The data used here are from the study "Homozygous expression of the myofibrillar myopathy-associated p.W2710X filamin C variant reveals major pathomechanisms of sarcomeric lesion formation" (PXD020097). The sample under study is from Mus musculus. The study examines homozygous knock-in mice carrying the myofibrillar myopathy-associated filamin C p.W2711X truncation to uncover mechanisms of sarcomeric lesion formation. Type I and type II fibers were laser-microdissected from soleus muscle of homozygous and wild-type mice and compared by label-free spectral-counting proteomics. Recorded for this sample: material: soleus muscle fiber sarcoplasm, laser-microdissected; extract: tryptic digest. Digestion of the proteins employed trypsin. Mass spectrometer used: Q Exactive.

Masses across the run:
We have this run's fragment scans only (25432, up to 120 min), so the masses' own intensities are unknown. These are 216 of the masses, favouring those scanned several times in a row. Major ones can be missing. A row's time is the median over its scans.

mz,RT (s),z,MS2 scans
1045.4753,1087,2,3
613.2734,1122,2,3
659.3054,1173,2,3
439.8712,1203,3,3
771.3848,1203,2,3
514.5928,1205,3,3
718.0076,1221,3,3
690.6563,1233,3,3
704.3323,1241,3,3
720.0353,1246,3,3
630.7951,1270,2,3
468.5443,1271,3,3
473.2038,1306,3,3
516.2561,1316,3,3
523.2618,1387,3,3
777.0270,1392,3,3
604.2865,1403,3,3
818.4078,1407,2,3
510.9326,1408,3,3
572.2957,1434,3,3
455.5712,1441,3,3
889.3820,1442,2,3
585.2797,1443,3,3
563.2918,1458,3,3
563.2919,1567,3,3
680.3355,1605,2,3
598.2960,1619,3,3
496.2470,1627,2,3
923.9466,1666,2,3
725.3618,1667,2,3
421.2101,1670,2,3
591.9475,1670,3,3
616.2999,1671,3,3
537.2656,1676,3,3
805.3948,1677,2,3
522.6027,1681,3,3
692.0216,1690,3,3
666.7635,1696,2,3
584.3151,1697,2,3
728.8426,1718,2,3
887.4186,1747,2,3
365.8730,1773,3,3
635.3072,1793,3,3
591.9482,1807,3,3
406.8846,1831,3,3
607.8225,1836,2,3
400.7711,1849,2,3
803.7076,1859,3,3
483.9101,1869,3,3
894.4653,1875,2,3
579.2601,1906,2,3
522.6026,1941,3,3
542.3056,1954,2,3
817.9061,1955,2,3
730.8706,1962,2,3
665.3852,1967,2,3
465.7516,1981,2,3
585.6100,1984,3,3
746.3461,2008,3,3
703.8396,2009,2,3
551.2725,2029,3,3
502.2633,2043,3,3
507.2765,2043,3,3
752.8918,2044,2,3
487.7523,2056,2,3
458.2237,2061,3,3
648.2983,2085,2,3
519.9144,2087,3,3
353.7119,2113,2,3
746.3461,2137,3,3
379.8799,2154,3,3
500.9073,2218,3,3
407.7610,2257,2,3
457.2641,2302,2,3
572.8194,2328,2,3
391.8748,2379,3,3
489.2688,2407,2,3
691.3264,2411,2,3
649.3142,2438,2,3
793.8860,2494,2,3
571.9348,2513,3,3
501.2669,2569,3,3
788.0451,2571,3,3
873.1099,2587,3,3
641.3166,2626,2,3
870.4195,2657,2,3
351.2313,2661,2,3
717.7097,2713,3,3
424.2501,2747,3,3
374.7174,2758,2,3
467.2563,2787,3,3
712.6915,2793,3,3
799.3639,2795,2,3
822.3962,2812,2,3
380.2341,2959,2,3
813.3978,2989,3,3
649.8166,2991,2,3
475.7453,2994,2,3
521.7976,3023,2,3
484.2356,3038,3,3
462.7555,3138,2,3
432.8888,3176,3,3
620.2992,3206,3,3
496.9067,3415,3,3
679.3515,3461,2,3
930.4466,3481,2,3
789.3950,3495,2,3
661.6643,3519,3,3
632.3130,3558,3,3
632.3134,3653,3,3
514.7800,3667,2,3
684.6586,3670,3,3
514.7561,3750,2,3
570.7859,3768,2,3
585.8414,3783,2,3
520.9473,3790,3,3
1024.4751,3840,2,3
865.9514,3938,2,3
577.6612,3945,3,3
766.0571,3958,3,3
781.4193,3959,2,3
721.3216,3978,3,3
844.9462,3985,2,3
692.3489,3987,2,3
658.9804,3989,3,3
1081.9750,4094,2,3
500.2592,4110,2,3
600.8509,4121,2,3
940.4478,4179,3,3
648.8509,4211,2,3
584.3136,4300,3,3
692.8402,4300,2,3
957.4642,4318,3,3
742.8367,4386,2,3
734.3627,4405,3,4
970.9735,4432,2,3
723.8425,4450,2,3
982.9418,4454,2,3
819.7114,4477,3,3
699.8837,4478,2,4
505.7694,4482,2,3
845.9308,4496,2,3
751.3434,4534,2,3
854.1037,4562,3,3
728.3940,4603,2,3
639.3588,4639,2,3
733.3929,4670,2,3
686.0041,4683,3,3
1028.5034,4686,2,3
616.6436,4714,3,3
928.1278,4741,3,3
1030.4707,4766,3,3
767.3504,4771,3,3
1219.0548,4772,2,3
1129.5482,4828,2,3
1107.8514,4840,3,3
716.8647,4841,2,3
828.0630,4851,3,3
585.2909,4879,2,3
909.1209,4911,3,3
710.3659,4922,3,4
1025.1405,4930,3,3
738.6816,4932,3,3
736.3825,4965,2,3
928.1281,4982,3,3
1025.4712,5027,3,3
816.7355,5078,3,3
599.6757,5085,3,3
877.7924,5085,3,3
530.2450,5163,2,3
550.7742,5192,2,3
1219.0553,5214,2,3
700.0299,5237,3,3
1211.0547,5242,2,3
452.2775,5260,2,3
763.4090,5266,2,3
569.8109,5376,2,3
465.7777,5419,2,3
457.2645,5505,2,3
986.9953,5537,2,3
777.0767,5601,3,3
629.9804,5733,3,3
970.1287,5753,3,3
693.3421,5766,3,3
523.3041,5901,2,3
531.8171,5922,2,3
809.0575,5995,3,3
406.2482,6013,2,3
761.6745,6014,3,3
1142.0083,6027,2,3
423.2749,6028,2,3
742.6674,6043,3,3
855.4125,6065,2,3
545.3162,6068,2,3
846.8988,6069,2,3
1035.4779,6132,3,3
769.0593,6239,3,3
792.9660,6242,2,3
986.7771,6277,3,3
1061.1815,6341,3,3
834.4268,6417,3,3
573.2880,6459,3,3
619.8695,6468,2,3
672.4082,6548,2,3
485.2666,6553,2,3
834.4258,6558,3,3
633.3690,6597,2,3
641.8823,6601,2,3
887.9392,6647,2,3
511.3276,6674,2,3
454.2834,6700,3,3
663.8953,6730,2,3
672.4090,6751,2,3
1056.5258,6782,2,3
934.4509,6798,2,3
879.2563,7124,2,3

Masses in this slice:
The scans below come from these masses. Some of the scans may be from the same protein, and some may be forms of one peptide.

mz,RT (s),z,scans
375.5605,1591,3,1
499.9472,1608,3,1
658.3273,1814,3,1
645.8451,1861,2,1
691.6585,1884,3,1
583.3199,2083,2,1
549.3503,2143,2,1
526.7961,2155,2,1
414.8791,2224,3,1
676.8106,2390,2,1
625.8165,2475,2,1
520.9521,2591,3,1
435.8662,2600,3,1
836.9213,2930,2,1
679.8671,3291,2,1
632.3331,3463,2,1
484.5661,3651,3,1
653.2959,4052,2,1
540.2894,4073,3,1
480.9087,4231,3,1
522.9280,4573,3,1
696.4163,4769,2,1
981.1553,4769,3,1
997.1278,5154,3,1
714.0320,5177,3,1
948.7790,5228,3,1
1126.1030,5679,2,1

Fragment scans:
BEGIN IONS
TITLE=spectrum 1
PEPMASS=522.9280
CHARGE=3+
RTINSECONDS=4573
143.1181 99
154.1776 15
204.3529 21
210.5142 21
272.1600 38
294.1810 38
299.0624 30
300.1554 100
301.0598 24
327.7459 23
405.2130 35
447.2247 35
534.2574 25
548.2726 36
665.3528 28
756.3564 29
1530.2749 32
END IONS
Peak assignments: 294.1810 -> y2 | 665.3528 -> y5 | 300.1554 -> b2 | 447.2247 -> b3 | 548.2726 -> b4 | 405.2130 -> y3-H2O | 534.2574 -> y4-H2O | 756.3564 -> b6-H2O | 143.1181 -> a1 | 272.1600 -> a2
Likeliest peptide: [+57.0215]-IEFTPEQIEEFK
Match confidence: possible, 40%

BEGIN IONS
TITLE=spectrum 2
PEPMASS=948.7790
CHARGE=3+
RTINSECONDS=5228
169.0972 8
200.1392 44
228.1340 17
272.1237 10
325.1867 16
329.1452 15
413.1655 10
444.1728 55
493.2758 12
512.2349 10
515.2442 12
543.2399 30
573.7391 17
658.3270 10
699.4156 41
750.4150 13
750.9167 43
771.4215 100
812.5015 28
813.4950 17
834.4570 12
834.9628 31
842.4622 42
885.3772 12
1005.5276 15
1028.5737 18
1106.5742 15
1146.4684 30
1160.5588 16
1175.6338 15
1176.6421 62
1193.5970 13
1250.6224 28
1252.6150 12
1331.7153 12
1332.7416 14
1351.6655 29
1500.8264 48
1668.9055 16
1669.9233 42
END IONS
Peak assignments: 771.4215 -> y7 | 842.4622 -> y8 | 1005.5276 -> y9 | 1106.5742 -> y10 | 1193.5970 -> y11 | 1250.6224 -> y12 | 1351.6655 -> y13 | 272.1237 -> b2 | 329.1452 -> b3 | 444.1728 -> b4 | 543.2399 -> b5 | 1146.4684 -> b10 | 885.3772 -> b8-H2O | 515.2442 -> a5 | 413.1655 -> int(PEGE) | 512.2349 -> int(PEGEV)
Likeliest peptide: [+57.0215]-VDGDVC[+57.0215]SLNEFSITGSTYAPEGEVLK
Match confidence: possible, 40%

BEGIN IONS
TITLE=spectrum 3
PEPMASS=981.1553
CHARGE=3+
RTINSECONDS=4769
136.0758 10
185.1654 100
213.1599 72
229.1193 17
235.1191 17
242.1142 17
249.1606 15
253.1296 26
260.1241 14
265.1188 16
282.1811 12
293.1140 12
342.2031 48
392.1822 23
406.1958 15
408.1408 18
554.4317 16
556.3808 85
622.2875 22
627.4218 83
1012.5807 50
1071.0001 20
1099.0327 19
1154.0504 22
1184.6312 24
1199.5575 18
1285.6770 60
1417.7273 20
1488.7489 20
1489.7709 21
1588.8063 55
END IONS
Peak assignments: 556.3808 -> y5 | 627.4218 -> y6 | 1012.5807 -> y10 | 1184.6312 -> y12 | 1285.6770 -> y13 | 1588.8063 -> y16 | 213.1599 -> b2 | 342.2031 -> b3 | 1154.0504 -> y22-NH3²⁺ | 185.1654 -> a2 | 229.1193 -> int(VE) | 265.1188 -> int(EY-CO) | 282.1811 -> int(PAL) | 293.1140 -> int(EY) | 392.1822 -> int(VEY) | 406.1958 -> int(EYL) | 408.1408 -> int(YDE) | 136.0758 -> Imm-Y
Likeliest peptide: IVEYLQSYDEITAMTGDGVNDAPALKK
Match confidence: probable, 90%

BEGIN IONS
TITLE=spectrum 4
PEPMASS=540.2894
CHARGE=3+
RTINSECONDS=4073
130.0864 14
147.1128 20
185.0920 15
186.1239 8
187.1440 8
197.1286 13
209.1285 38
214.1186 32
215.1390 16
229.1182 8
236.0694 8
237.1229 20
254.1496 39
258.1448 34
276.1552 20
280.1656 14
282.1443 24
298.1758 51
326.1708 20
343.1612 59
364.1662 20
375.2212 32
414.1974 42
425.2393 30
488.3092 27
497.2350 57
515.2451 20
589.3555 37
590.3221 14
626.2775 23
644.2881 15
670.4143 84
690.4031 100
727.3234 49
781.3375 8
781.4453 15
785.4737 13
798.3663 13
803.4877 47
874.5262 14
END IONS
Peak assignments: 147.1128 -> y1 | 276.1552 -> y2 | 375.2212 -> y3 | 488.3092 -> y4 | 589.3555 -> y5 | 690.4031 -> y6 | 803.4877 -> y7 | 874.5262 -> y8 | 214.1186 -> b2 | 343.1612 -> b3 | 414.1974 -> b4 | 515.2451 -> b5 | 644.2881 -> b6 | 130.0864 -> y1-NH3 | 258.1448 -> y2-H2O | 785.4737 -> y7-H2O | 497.2350 -> b5-H2O | 626.2775 -> b6-H2O | 727.3234 -> b7-H2O | 798.3663 -> b8-H2O | 186.1239 -> a2 | 187.1440 -> int(LT-CO) | 197.1286 -> int(LT-H2O) | 215.1390 -> int(LT) | 229.1182 -> int(VE)
Likeliest peptide: [+57.0215]-VGEATETALTTLVEK
Match confidence: likely, 75%

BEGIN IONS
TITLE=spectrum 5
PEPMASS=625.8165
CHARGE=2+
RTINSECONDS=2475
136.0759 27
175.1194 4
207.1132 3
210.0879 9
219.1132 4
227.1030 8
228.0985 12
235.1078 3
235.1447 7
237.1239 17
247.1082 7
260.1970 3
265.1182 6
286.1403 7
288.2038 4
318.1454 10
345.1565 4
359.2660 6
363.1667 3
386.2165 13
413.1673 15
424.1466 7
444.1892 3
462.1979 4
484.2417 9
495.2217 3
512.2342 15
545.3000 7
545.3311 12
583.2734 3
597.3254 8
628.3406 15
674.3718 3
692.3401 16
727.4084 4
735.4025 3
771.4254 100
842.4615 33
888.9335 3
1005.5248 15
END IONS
Peak assignments: 260.1970 -> y2 | 359.2660 -> y3 | 545.3311 -> y5 | 674.3718 -> y6 | 771.4254 -> y7 | 386.2165 -> y7²⁺ | 842.4615 -> y8 | 1005.5248 -> y9 | 228.0985 -> b3-H2O | 462.1979 -> b5-H2O | 207.1132 -> int(YA-CO) | 227.1030 -> int(PE) | 235.1078 -> int(YA) | 237.1239 -> int(TY-CO) | 247.1082 -> int(TY-H2O) | 265.1182 -> int(TY) | 286.1403 -> int(GEV) | 413.1673 -> int(PEGE) | 512.2342 -> int(PEGEV) | 136.0759 -> Imm-Y
Likeliest peptide: GSTYAPEGEVLK
Match confidence: confident, 99%

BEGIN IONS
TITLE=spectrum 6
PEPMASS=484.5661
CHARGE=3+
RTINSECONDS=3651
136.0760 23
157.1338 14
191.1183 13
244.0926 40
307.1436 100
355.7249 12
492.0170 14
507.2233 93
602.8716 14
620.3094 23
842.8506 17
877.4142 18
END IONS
Peak assignments: 307.1436 -> y2 | 507.2233 -> y4 | 620.3094 -> y5 | 877.4142 -> y8 | 191.1183 -> a2 | 244.0926 -> int(NE)
Likeliest peptide: AFNELGEALAEC[+57.0215]K
Match confidence: probable, 90%

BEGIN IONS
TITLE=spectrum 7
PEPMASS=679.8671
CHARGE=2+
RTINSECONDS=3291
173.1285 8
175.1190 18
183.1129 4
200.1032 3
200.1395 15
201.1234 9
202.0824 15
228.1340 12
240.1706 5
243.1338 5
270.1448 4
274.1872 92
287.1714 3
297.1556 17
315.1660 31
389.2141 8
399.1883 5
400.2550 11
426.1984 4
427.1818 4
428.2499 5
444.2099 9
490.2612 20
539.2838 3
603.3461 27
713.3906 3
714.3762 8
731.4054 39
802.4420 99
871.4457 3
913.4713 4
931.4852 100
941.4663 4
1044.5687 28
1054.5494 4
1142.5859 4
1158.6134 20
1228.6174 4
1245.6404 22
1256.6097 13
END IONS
Peak assignments: 175.1190 -> y1 | 274.1872 -> y2 | 389.2141 -> y3 | 490.2612 -> y4 | 603.3461 -> y5 | 731.4054 -> y6 | 802.4420 -> y7 | 931.4852 -> y8 | 1044.5687 -> y9 | 1158.6134 -> y10 | 1245.6404 -> y11 | 201.1234 -> b2 | 315.1660 -> b3 | 428.2499 -> b4 | 713.3906 -> y6-H2O | 714.3762 -> y6-NH3 | 913.4713 -> y8-H2O | 1228.6174 -> y11-NH3 | 183.1129 -> b2-H2O | 297.1556 -> b3-H2O | 539.2838 -> b5-H2O | 173.1285 -> a2 | 287.1714 -> a3 | 400.2550 -> a4 | 200.1032 -> int(AQ) | 200.1395 -> int(NL-CO) | 202.0824 -> int(SN) | 228.1340 -> int(NL) | 243.1338 -> int(LE) | 444.2099 -> int(SNLE)
Likeliest peptide: ISNLEAQITDVR
Match confidence: confident, 99%

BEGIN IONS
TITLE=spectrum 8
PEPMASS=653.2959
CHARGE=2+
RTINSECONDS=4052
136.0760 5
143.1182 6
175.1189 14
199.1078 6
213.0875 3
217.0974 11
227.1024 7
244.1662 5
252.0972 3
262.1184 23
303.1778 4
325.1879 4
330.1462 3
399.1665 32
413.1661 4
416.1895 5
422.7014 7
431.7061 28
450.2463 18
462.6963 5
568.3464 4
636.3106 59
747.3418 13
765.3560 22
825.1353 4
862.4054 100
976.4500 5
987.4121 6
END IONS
Peak assignments: 175.1189 -> y1 | 303.1778 -> y2 | 450.2463 -> y3 | 636.3106 -> y5 | 765.3560 -> y6 | 862.4054 -> y7 | 431.7061 -> y7²⁺ | 976.4500 -> y8 | 330.1462 -> b3 | 747.3418 -> y6-H2O | 422.7014 -> y7-H2O²⁺ | 199.1078 -> int(PE-CO) | 227.1024 -> int(PE) | 262.1184 -> int(FN) | 413.1661 -> int(PEGE)
Likeliest peptide: [-17.0265]-QAFNPEGEFQR
Match confidence: confident, 99%

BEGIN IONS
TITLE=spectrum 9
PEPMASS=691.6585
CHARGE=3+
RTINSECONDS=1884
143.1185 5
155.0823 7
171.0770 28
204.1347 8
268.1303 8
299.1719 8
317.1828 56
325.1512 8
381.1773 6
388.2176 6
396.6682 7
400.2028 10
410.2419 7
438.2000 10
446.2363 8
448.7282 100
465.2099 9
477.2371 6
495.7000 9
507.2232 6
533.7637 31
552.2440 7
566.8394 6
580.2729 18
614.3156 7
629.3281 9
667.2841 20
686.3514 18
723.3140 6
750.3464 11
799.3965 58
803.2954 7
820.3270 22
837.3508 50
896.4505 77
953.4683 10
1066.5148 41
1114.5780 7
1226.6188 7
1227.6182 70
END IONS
Peak assignments: 204.1347 -> y2 | 317.1828 -> y3 | 388.2176 -> y4 | 629.3281 -> y7 | 686.3514 -> y8 | 799.3965 -> y9 | 400.2028 -> y9²⁺ | 896.4505 -> y10 | 448.7282 -> y10²⁺ | 953.4683 -> y11 | 477.2371 -> y11²⁺ | 1066.5148 -> y12 | 533.7637 -> y12²⁺ | 299.1719 -> y3-H2O | 143.1185 -> a2 | 155.0823 -> int(GP) | 171.0770 -> int(P[+15.9949]G) | 268.1303 -> int(P[+15.9949]GP) | 325.1512 -> int(GPP[+15.9949]G) | 381.1773 -> int(P[+15.9949]GPP[+15.9949]) | 438.2000 -> int(P[+15.9949]GPP[+15.9949]G) | 552.2440 -> int(P[+15.9949]GPP[+15.9949]GN)
Likeliest peptide: GLP[+15.9949]GPP[+15.9949]GNNGNP[+15.9949]GPP[+15.9949]GPSGAP[+15.9949]GK
Match confidence: unlikely, 35%

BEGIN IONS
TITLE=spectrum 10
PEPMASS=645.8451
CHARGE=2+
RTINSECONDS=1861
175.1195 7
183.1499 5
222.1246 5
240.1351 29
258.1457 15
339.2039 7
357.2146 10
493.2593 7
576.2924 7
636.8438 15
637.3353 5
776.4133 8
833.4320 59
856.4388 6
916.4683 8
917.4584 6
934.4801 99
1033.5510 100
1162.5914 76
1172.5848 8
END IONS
Peak assignments: 175.1195 -> y1 | 576.2924 -> y4 | 776.4133 -> y6 | 833.4320 -> y7 | 934.4801 -> y8 | 1033.5510 -> y9 | 1162.5914 -> y10 | 258.1457 -> b2 | 357.2146 -> b3 | 916.4683 -> y8-H2O | 917.4584 -> y8-NH3 | 240.1351 -> b2-H2O | 339.2039 -> b3-H2O | 636.8438 -> precursor-H2O²⁺ | 637.3353 -> precursor-NH3²⁺
Likeliest peptide: KEVTGSIQLC[+57.0215]R
Match confidence: confident, 99%

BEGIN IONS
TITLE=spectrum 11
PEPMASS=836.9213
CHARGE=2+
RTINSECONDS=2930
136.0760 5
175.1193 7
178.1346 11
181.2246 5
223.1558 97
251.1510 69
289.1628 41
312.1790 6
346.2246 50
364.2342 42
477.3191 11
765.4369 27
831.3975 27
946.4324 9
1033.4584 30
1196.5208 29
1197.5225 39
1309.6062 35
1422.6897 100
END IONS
Peak assignments: 175.1193 -> y1 | 289.1628 -> y3 | 831.3975 -> y8 | 946.4324 -> y9 | 1033.4584 -> y10 | 1196.5208 -> y11 | 1309.6062 -> y12 | 1422.6897 -> y13 | 251.1510 -> b2 | 364.2342 -> b3 | 477.3191 -> b4 | 346.2246 -> b3-H2O | 223.1558 -> a2 | 136.0760 -> Imm-Y | 1197.5225 -> y11 iso1
Likeliest peptide: HILIYSDVAQEDGGR
Match confidence: confident, 99%

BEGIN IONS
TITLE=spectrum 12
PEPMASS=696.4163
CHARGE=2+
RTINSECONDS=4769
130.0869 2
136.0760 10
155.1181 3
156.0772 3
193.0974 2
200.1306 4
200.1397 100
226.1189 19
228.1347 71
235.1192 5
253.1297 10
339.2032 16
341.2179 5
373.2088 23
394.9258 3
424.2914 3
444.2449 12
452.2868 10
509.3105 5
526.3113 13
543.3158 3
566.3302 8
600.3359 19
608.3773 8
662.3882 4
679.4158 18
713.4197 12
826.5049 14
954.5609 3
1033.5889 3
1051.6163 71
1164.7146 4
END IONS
Peak assignments: 373.2088 -> y3 | 444.2449 -> y4 | 543.3158 -> y5 | 600.3359 -> y6 | 713.4197 -> y7 | 826.5049 -> y8 | 954.5609 -> y9 | 1051.6163 -> y10 | 526.3113 -> y10²⁺ | 228.1347 -> b2 | 341.2179 -> b3 | 566.3302 -> b5 | 679.4158 -> b6 | 130.0869 -> y1-NH3 | 662.3882 -> b6-NH3 | 200.1397 -> a2 | 226.1189 -> int(PQ) | 339.2032 -> int(IPQ) | 452.2868 -> int(LIPQ) | 509.3105 -> int(PQLIG) | 608.3773 -> int(PQLIGV)
Likeliest peptide: [+57.0215]-GLIPQLIGVAPEK
Match confidence: likely, 70%

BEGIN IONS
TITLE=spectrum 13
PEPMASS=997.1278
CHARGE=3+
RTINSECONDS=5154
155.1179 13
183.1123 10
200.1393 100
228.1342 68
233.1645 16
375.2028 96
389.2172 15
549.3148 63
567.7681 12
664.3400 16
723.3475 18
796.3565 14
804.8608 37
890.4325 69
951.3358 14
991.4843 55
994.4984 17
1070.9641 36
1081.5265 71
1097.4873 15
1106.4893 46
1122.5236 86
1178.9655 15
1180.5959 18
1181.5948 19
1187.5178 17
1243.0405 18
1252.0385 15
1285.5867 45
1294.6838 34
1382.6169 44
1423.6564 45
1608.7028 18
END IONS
Peak assignments: 549.3148 -> y4 | 664.3400 -> y5 | 890.4325 -> y7 | 991.4843 -> y8 | 1122.5236 -> y9 | 1285.5867 -> y10 | 1608.7028 -> y13 | 804.8608 -> y13²⁺ | 1187.5178 -> y20²⁺ | 228.1342 -> b2 | 375.2028 -> b3 | 1243.0405 -> y21-NH3²⁺ | 200.1393 -> a2 | 389.2172 -> int(FLQ)
Likeliest peptide: NIFLQYASTEVDGEHYMTPEDFVQR
Match confidence: probable, 90%

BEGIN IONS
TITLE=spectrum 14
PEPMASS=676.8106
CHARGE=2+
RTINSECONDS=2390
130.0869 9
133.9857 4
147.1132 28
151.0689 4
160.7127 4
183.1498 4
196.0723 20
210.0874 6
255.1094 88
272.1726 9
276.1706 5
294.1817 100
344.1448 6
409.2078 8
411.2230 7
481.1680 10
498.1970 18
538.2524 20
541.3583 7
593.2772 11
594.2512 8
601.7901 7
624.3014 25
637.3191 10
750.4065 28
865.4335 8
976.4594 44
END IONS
Peak assignments: 147.1132 -> y1 | 294.1817 -> y2 | 409.2078 -> y3 | 538.2524 -> y4 | 637.3191 -> y5 | 750.4065 -> y6 | 865.4335 -> y7 | 130.0869 -> y1-NH3 | 276.1706 -> y2-H2O | 976.4594 -> y8-NH3 | 344.1448 -> int(VED)
Likeliest peptide: NNMQDLVEDFK
Match confidence: confident, 99%

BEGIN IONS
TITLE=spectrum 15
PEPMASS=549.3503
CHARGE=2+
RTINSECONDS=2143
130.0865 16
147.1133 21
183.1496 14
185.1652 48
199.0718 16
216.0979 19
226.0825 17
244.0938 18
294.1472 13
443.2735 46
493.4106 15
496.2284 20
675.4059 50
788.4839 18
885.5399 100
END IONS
Peak assignments: 147.1133 -> y1 | 675.4059 -> y5 | 788.4839 -> y6 | 885.5399 -> y7 | 443.2735 -> y7²⁺ | 130.0865 -> y1-NH3 | 185.1652 -> a2
Likeliest peptide: LVPLK[+57.0215]ETIK
Match confidence: possible, 40%
Close rivals: LVPLKE[+57.0215]TIK (unlikely, 35%)
The peaks do not settle the modification site.

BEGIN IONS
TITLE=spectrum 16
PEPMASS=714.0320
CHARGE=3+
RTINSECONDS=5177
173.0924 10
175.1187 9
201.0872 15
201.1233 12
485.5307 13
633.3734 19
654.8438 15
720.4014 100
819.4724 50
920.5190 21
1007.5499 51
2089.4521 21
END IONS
Peak assignments: 175.1187 -> y1 | 633.3734 -> y5 | 720.4014 -> y6 | 819.4724 -> y7 | 920.5190 -> y8 | 1007.5499 -> y9 | 201.0872 -> b2 | 173.0924 -> a2 | 201.1233 -> int(TV)
Likeliest peptide: AEVEEYDVVVSTVSPTFIR
Match confidence: probable, 90%

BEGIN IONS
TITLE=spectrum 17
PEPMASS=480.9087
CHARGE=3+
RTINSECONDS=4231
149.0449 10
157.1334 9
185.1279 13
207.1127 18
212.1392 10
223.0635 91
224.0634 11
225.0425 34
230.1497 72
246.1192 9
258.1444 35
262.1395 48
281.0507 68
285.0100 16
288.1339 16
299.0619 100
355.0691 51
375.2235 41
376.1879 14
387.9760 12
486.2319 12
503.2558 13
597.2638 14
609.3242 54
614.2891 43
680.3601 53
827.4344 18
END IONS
Peak assignments: 262.1395 -> y2 | 375.2235 -> y3 | 609.3242 -> y5 | 680.3601 -> y6 | 827.4344 -> y7 | 258.1444 -> b2 | 486.2319 -> b4 | 614.2891 -> b5 | 597.2638 -> b5-NH3 | 230.1497 -> a2 | 376.1879 -> int(FID)
Likeliest peptide: [+43.0058]-TLNNQFASFIDK
Match confidence: likely, 80%

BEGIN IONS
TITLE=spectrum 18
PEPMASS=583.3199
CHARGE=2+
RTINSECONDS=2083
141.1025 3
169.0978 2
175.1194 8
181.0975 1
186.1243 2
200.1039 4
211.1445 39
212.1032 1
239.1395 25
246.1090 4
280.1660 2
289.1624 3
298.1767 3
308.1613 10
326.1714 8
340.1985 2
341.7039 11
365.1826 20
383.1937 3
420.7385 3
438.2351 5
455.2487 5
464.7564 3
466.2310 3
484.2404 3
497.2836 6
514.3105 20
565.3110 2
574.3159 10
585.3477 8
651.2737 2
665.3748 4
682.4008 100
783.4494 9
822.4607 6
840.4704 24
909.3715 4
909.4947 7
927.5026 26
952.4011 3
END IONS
Peak assignments: 175.1194 -> y1 | 514.3105 -> y4 | 585.3477 -> y5 | 682.4008 -> y6 | 341.7039 -> y6²⁺ | 783.4494 -> y7 | 840.4704 -> y8 | 420.7385 -> y8²⁺ | 927.5026 -> y9 | 239.1395 -> b2 | 326.1714 -> b3 | 383.1937 -> b4 | 484.2404 -> b5 | 497.2836 -> y4-NH3 | 665.3748 -> y6-NH3 | 822.4607 -> y8-H2O | 909.4947 -> y9-H2O | 455.2487 -> y9-H2O²⁺ | 308.1613 -> b3-H2O | 365.1826 -> b4-H2O | 466.2310 -> b5-H2O | 211.1445 -> a2 | 298.1767 -> a3 | 574.3159 -> precursor-H2O²⁺ | 141.1025 -> int(PA-CO) | 169.0978 -> int(PA) | 212.1032 -> int(PN) | 246.1090 -> int(SGT) | 340.1985 -> int(PNK)
Likeliest peptide: [+27.9949]-PLSGTPAPNKR
Match confidence: probable, 85%

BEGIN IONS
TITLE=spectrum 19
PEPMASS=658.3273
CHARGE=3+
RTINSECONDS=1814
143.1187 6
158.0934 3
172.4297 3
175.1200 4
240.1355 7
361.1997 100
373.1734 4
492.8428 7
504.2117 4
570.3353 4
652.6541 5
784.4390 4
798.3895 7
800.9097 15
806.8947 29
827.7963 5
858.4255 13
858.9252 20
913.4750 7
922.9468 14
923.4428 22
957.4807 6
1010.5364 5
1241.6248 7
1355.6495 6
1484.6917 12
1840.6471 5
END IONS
Peak assignments: 175.1200 -> y1 | 361.1997 -> y2 | 957.4807 -> y8 | 800.9097 -> y13²⁺ | 858.4255 -> y14²⁺ | 922.9468 -> y15²⁺ | 373.1734 -> b3 | 806.8947 -> b14²⁺ | 158.0934 -> y1-NH3 | 240.1355 -> b2-H2O | 798.3895 -> b14-NH3²⁺ | 652.6541 -> precursor-NH3³⁺ | 858.9252 -> y14²⁺ iso1 | 923.4428 -> y15²⁺ iso1
Likeliest peptide: KEDTEKERPVEVGDWR
Match confidence: probable, 90%

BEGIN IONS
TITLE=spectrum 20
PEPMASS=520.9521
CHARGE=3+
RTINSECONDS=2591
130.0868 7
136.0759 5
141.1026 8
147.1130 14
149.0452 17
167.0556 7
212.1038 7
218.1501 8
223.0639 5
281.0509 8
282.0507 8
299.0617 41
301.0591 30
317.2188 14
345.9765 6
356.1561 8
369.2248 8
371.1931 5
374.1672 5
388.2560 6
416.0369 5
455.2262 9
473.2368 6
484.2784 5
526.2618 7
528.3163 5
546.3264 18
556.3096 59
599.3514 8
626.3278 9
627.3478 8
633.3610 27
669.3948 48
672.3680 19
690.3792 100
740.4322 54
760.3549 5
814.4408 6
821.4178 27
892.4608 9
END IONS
Peak assignments: 147.1130 -> y1 | 218.1501 -> y2 | 317.2188 -> y3 | 388.2560 -> y4 | 546.3264 -> y6 | 633.3610 -> y7 | 690.3792 -> y8 | 821.4178 -> y9 | 892.4608 -> y10 | 556.3096 -> b5 | 669.3948 -> b6 | 740.4322 -> b7 | 130.0868 -> y1-NH3 | 528.3163 -> y6-H2O | 672.3680 -> y8-H2O | 371.1931 -> int(AEIG)
Likeliest peptide: [+57.0215]-KAEIGIAMGSGTAVAK
Match confidence: likely, 70%

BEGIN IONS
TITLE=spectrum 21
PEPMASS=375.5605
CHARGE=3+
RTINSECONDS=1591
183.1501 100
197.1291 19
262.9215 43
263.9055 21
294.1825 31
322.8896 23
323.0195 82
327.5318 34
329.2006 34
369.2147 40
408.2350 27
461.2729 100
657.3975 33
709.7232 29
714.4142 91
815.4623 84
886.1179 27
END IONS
Peak assignments: 461.2729 -> y3 | 657.3975 -> y5 | 329.2006 -> y5²⁺ | 714.4142 -> y6 | 815.4623 -> y7 | 408.2350 -> y7²⁺ | 197.1291 -> b2 | 369.2147 -> int(PLTG)
Likeliest peptide: VPLTGPVK[+57.0215]EK
Match confidence: possible, 40%
Close rivals: VPLTGPVKE[+57.0215]K (unlikely, 30%)
The peaks do not settle the modification site.

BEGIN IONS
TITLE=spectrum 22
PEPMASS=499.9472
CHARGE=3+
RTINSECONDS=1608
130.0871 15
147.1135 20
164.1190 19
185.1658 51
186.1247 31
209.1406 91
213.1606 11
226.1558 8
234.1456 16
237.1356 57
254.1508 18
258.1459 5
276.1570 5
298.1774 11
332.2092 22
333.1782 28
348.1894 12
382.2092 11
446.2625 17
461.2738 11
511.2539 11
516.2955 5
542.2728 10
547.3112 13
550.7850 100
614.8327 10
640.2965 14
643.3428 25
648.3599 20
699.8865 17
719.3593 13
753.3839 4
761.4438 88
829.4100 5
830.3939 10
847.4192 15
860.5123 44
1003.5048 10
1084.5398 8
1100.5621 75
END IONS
Peak assignments: 147.1135 -> y1 | 234.1456 -> y2 | 348.1894 -> y3 | 461.2738 -> y4 | 719.3593 -> y6 | 847.4192 -> y7 | 1003.5048 -> y8 | 1100.5621 -> y9 | 550.7850 -> y9²⁺ | 614.8327 -> y10²⁺ | 643.3428 -> y11²⁺ | 699.8865 -> y12²⁺ | 213.1606 -> b2 | 130.0871 -> y1-NH3 | 829.4100 -> y7-H2O | 830.3939 -> y7-NH3 | 542.2728 -> y9-NH3²⁺ | 185.1658 -> a2 | 186.1247 -> int(GK) | 226.1558 -> int(KP) | 254.1508 -> int(PK[+27.9949]) | 382.2092 -> int(PK[+27.9949]Q) | 511.2539 -> int(PK[+27.9949]QE) | 640.2965 -> int(PK[+27.9949]QEE) | 753.3839 -> int(PK[+27.9949]QEEL)
Likeliest peptide: VLGKPK[+27.9949]QEELNSK
Match confidence: probable, 90%

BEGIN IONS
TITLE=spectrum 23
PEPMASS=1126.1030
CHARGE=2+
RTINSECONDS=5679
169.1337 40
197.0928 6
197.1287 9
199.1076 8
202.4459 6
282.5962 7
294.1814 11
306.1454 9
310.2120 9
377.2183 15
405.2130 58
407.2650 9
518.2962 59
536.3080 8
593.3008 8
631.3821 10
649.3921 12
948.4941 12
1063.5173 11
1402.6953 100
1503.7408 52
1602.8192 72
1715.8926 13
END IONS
Peak assignments: 593.3008 -> y5 | 948.4941 -> y8 | 1063.5173 -> y9 | 1402.6953 -> y12 | 1503.7408 -> y13 | 1602.8192 -> y14 | 1715.8926 -> y15 | 536.3080 -> b5 | 649.3921 -> b6 | 306.1454 -> b3-H2O | 405.2130 -> b4-H2O | 518.2962 -> b5-H2O | 631.3821 -> b6-H2O | 199.1076 -> a2 | 169.1337 -> int(PV-CO) | 197.1287 -> int(PV) | 294.1814 -> int(PPV) | 310.2120 -> int(PVL) | 407.2650 -> int(PPVL)
Likeliest peptide: EPPVLIVTPLEDQQVFVGDR
Match confidence: probable, 90%

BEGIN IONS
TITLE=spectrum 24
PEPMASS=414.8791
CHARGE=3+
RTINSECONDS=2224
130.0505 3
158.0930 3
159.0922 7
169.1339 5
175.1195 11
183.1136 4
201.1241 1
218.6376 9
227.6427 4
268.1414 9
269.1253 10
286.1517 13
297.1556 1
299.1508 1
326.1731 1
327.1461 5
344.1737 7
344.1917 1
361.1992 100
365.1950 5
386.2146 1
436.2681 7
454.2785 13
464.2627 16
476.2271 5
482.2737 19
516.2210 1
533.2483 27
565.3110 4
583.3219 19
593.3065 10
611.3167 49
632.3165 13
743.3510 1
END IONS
Peak assignments: 175.1195 -> y1 | 361.1992 -> y2 | 476.2271 -> y3 | 533.2483 -> y4 | 632.3165 -> y5 | 286.1517 -> b2 | 482.2737 -> b4 | 611.3167 -> b5 | 158.0930 -> y1-NH3 | 344.1737 -> y2-NH3 | 516.2210 -> y4-NH3 | 743.3510 -> y6-H2O | 268.1414 -> b2-H2O | 269.1253 -> b2-NH3 | 365.1950 -> b3-H2O | 464.2627 -> b4-H2O | 593.3065 -> b5-H2O | 297.1556 -> b5-H2O²⁺ | 454.2785 -> a4 | 583.3219 -> a5 | 326.1731 -> int(PVE) | 159.0922 -> Imm-W
Likeliest peptide: ERPVEVGDWR
Match confidence: confident, 99%

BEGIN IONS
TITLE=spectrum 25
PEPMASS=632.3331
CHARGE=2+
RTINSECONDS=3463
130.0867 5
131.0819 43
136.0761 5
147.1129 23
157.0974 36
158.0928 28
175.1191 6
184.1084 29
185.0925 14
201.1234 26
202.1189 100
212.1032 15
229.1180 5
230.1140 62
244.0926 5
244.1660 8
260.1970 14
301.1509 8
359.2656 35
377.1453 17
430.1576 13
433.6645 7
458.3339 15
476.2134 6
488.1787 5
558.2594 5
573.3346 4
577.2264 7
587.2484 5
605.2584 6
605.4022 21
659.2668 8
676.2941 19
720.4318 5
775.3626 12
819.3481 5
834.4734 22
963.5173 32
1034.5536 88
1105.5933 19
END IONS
Peak assignments: 147.1129 -> y1 | 260.1970 -> y2 | 359.2656 -> y3 | 458.3339 -> y4 | 605.4022 -> y5 | 720.4318 -> y6 | 834.4734 -> y7 | 963.5173 -> y8 | 1034.5536 -> y9 | 1105.5933 -> y10 | 230.1140 -> b2 | 301.1509 -> b3 | 659.2668 -> b6 | 130.0867 -> y1-NH3 | 212.1032 -> b2-H2O | 131.0819 -> a1 | 202.1189 -> a2 | 244.0926 -> int(EN) | 377.1453 -> int(NDF) | 430.1576 -> int(AEND) | 476.2134 -> int(NDFV)
Likeliest peptide: [+57.0215]-TAAENDFVVLK
Match confidence: probable, 85%

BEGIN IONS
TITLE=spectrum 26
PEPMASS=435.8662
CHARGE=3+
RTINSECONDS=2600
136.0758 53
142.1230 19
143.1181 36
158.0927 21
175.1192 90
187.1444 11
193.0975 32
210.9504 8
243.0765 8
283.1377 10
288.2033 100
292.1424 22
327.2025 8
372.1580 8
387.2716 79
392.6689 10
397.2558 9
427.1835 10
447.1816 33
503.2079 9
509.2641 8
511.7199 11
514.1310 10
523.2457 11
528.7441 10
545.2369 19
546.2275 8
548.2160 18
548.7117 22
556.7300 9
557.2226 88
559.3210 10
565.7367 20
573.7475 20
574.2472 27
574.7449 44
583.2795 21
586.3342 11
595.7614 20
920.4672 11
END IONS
Peak assignments: 175.1192 -> y1 | 288.2033 -> y2 | 387.2716 -> y3 | 583.2795 -> y5 | 292.1424 -> y5²⁺ | 372.1580 -> y6²⁺ | 546.2275 -> y9²⁺ | 158.0927 -> y1-NH3 | 283.1377 -> y5-H2O²⁺ | 427.1835 -> y7-H2O²⁺ | 187.1444 -> a2 | 136.0758 -> Imm-Y
Likeliest peptide: ITYGQC[+57.0215]GDVLR, carrying an aluminium ion in place of three protons (+23.958 Da) at an undetermined site
Match confidence: probable, 90%

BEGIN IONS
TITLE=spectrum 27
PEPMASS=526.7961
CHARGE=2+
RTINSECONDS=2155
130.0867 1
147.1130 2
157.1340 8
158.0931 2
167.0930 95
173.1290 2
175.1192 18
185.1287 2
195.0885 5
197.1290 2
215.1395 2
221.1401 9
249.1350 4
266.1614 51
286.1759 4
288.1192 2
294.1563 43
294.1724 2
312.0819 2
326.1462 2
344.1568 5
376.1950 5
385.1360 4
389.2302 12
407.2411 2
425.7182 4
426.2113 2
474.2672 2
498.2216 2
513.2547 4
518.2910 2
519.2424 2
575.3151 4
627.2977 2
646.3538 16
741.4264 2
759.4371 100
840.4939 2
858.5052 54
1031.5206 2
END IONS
Peak assignments: 175.1192 -> y1 | 474.2672 -> y4 | 575.3151 -> y5 | 646.3538 -> y6 | 759.4371 -> y7 | 858.5052 -> y8 | 294.1563 -> b2 | 407.2411 -> b3 | 158.0931 -> y1-NH3 | 344.1568 -> y3-NH3 | 741.4264 -> y7-H2O | 840.4939 -> y8-H2O | 389.2302 -> b3-H2O | 167.0930 -> a1 | 266.1614 -> a2 | 157.1340 -> int(LA-CO) | 185.1287 -> int(LA) | 197.1290 -> int(TL-H2O) | 215.1395 -> int(TL) | 286.1759 -> int(LAT)
Likeliest peptide: H[+57.0215]VLATLGER
Match confidence: likely, 70%
Close rivals: [+57.0215]-HVLATLGER (unlikely, 20%)
The peaks do not settle the modification site.

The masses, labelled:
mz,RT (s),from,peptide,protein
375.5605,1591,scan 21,VPLTGPVK[+57.0215]EK (only a guess),"Atp2a1, if the peptide is right"
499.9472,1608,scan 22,VLGKPK[+27.9949]QEELNSK,Myl3
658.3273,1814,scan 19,KEDTEKERPVEVGDWR,Tnni1
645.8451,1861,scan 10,KEVTGSIQLC[+57.0215]R,Atp2a1
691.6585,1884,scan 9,GLP[+15.9949]GPP[+15.9949]GNNGNP[+15.9949]GPP[+15.9949]GPSGAP[+15.9949]GK (only a guess),"Col3a1, if the peptide is right"
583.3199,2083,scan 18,[+27.9949]-PLSGTPAPNKR,Myoz1
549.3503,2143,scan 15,LVPLK[+57.0215]ETIK (only a guess),"Atp5f1b, if the peptide is right"
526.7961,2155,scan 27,H[+57.0215]VLATLGER (site uncertain),Myl3
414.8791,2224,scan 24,ERPVEVGDWR,Tnni1
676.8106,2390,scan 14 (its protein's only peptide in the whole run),NNMQDLVEDFK,"Krt2 (or a close relative), a contaminant (rests on one peptide)"
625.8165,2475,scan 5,GSTYAPEGEVLK,Atp2a1
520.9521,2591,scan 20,[+57.0215]-KAEIGIAMGSGTAVAK (uncertain),"Atp2a1 (or a close relative), if the peptide is right"
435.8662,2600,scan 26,ITYGQC[+57.0215]GDVLR with an aluminium ion in place of three protons (+23.958 Da) (unlocalised),Myl3 (or a close relative)
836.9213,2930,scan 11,HILIYSDVAQEDGGR,Mybpc2
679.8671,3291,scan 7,ISNLEAQITDVR,"KRT9 of Homo sapiens (or a close relative), a contaminant"
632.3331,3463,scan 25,[+57.0215]-TAAENDFVVLK,-
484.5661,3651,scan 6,AFNELGEALAEC[+57.0215]K,Mybpc2
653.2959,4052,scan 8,[-17.0265]-QAFNPEGEFQR,Myot
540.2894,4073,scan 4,[+57.0215]-VGEATETALTTLVEK (uncertain),"Atp2a1, if the peptide is right"
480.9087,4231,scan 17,[+43.0058]-TLNNQFASFIDK (uncertain),-
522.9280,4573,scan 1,[+57.0215]-IEFTPEQIEEFK (only a guess),"Myl3, if the peptide is right"
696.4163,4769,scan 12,[+57.0215]-GLIPQLIGVAPEK (uncertain),"Slc25a12 (or a close relative), if the peptide is right"
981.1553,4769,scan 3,IVEYLQSYDEITAMTGDGVNDAPALKK,Atp2a1
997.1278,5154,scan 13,NIFLQYASTEVDGEHYMTPEDFVQR,Slc25a12
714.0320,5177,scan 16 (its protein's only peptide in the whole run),AEVEEYDVVVSTVSPTFIR,Dhrs7c (rests on one peptide)
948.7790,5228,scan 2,[+57.0215]-VDGDVC[+57.0215]SLNEFSITGSTYAPEGEVLK (only a guess),"Atp2a1, if the peptide is right"
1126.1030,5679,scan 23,EPPVLIVTPLEDQQVFVGDR,Mybpc2

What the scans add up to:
- Scans 3, 5 and 10: 3 peptides of Sarcoplasmic/endoplasmic reticulum calcium ATPase 1 (Atp2a1, Q8R429). These scans cover residues 386-397, 605-615 and 687-713 of its 994 residues. Scans 2, 4, 20 and 21 may belong here too.
- Scans 6, 11 and 23: 3 peptides of Myosin-binding protein C, fast-type (Mybpc2, Q5XKE0). These scans cover residues 338-357, 399-413 and 1117-1129 of its 1136 residues.
- Scans 19 and 24: 2 peptides of Troponin I, slow skeletal muscle (Tnni1, Q9WUZ5). These scans cover residues 147-162 of its 187 residues.
- Scans 22, 26 and 27: 3 peptides of Myosin light chain 3 (Myl3, P09542). These scans cover residues 80-90, 104-116 and 164-172 of its 204 residues. 1 of the peptides could also come from a close relative. Scan 1 may belong here too.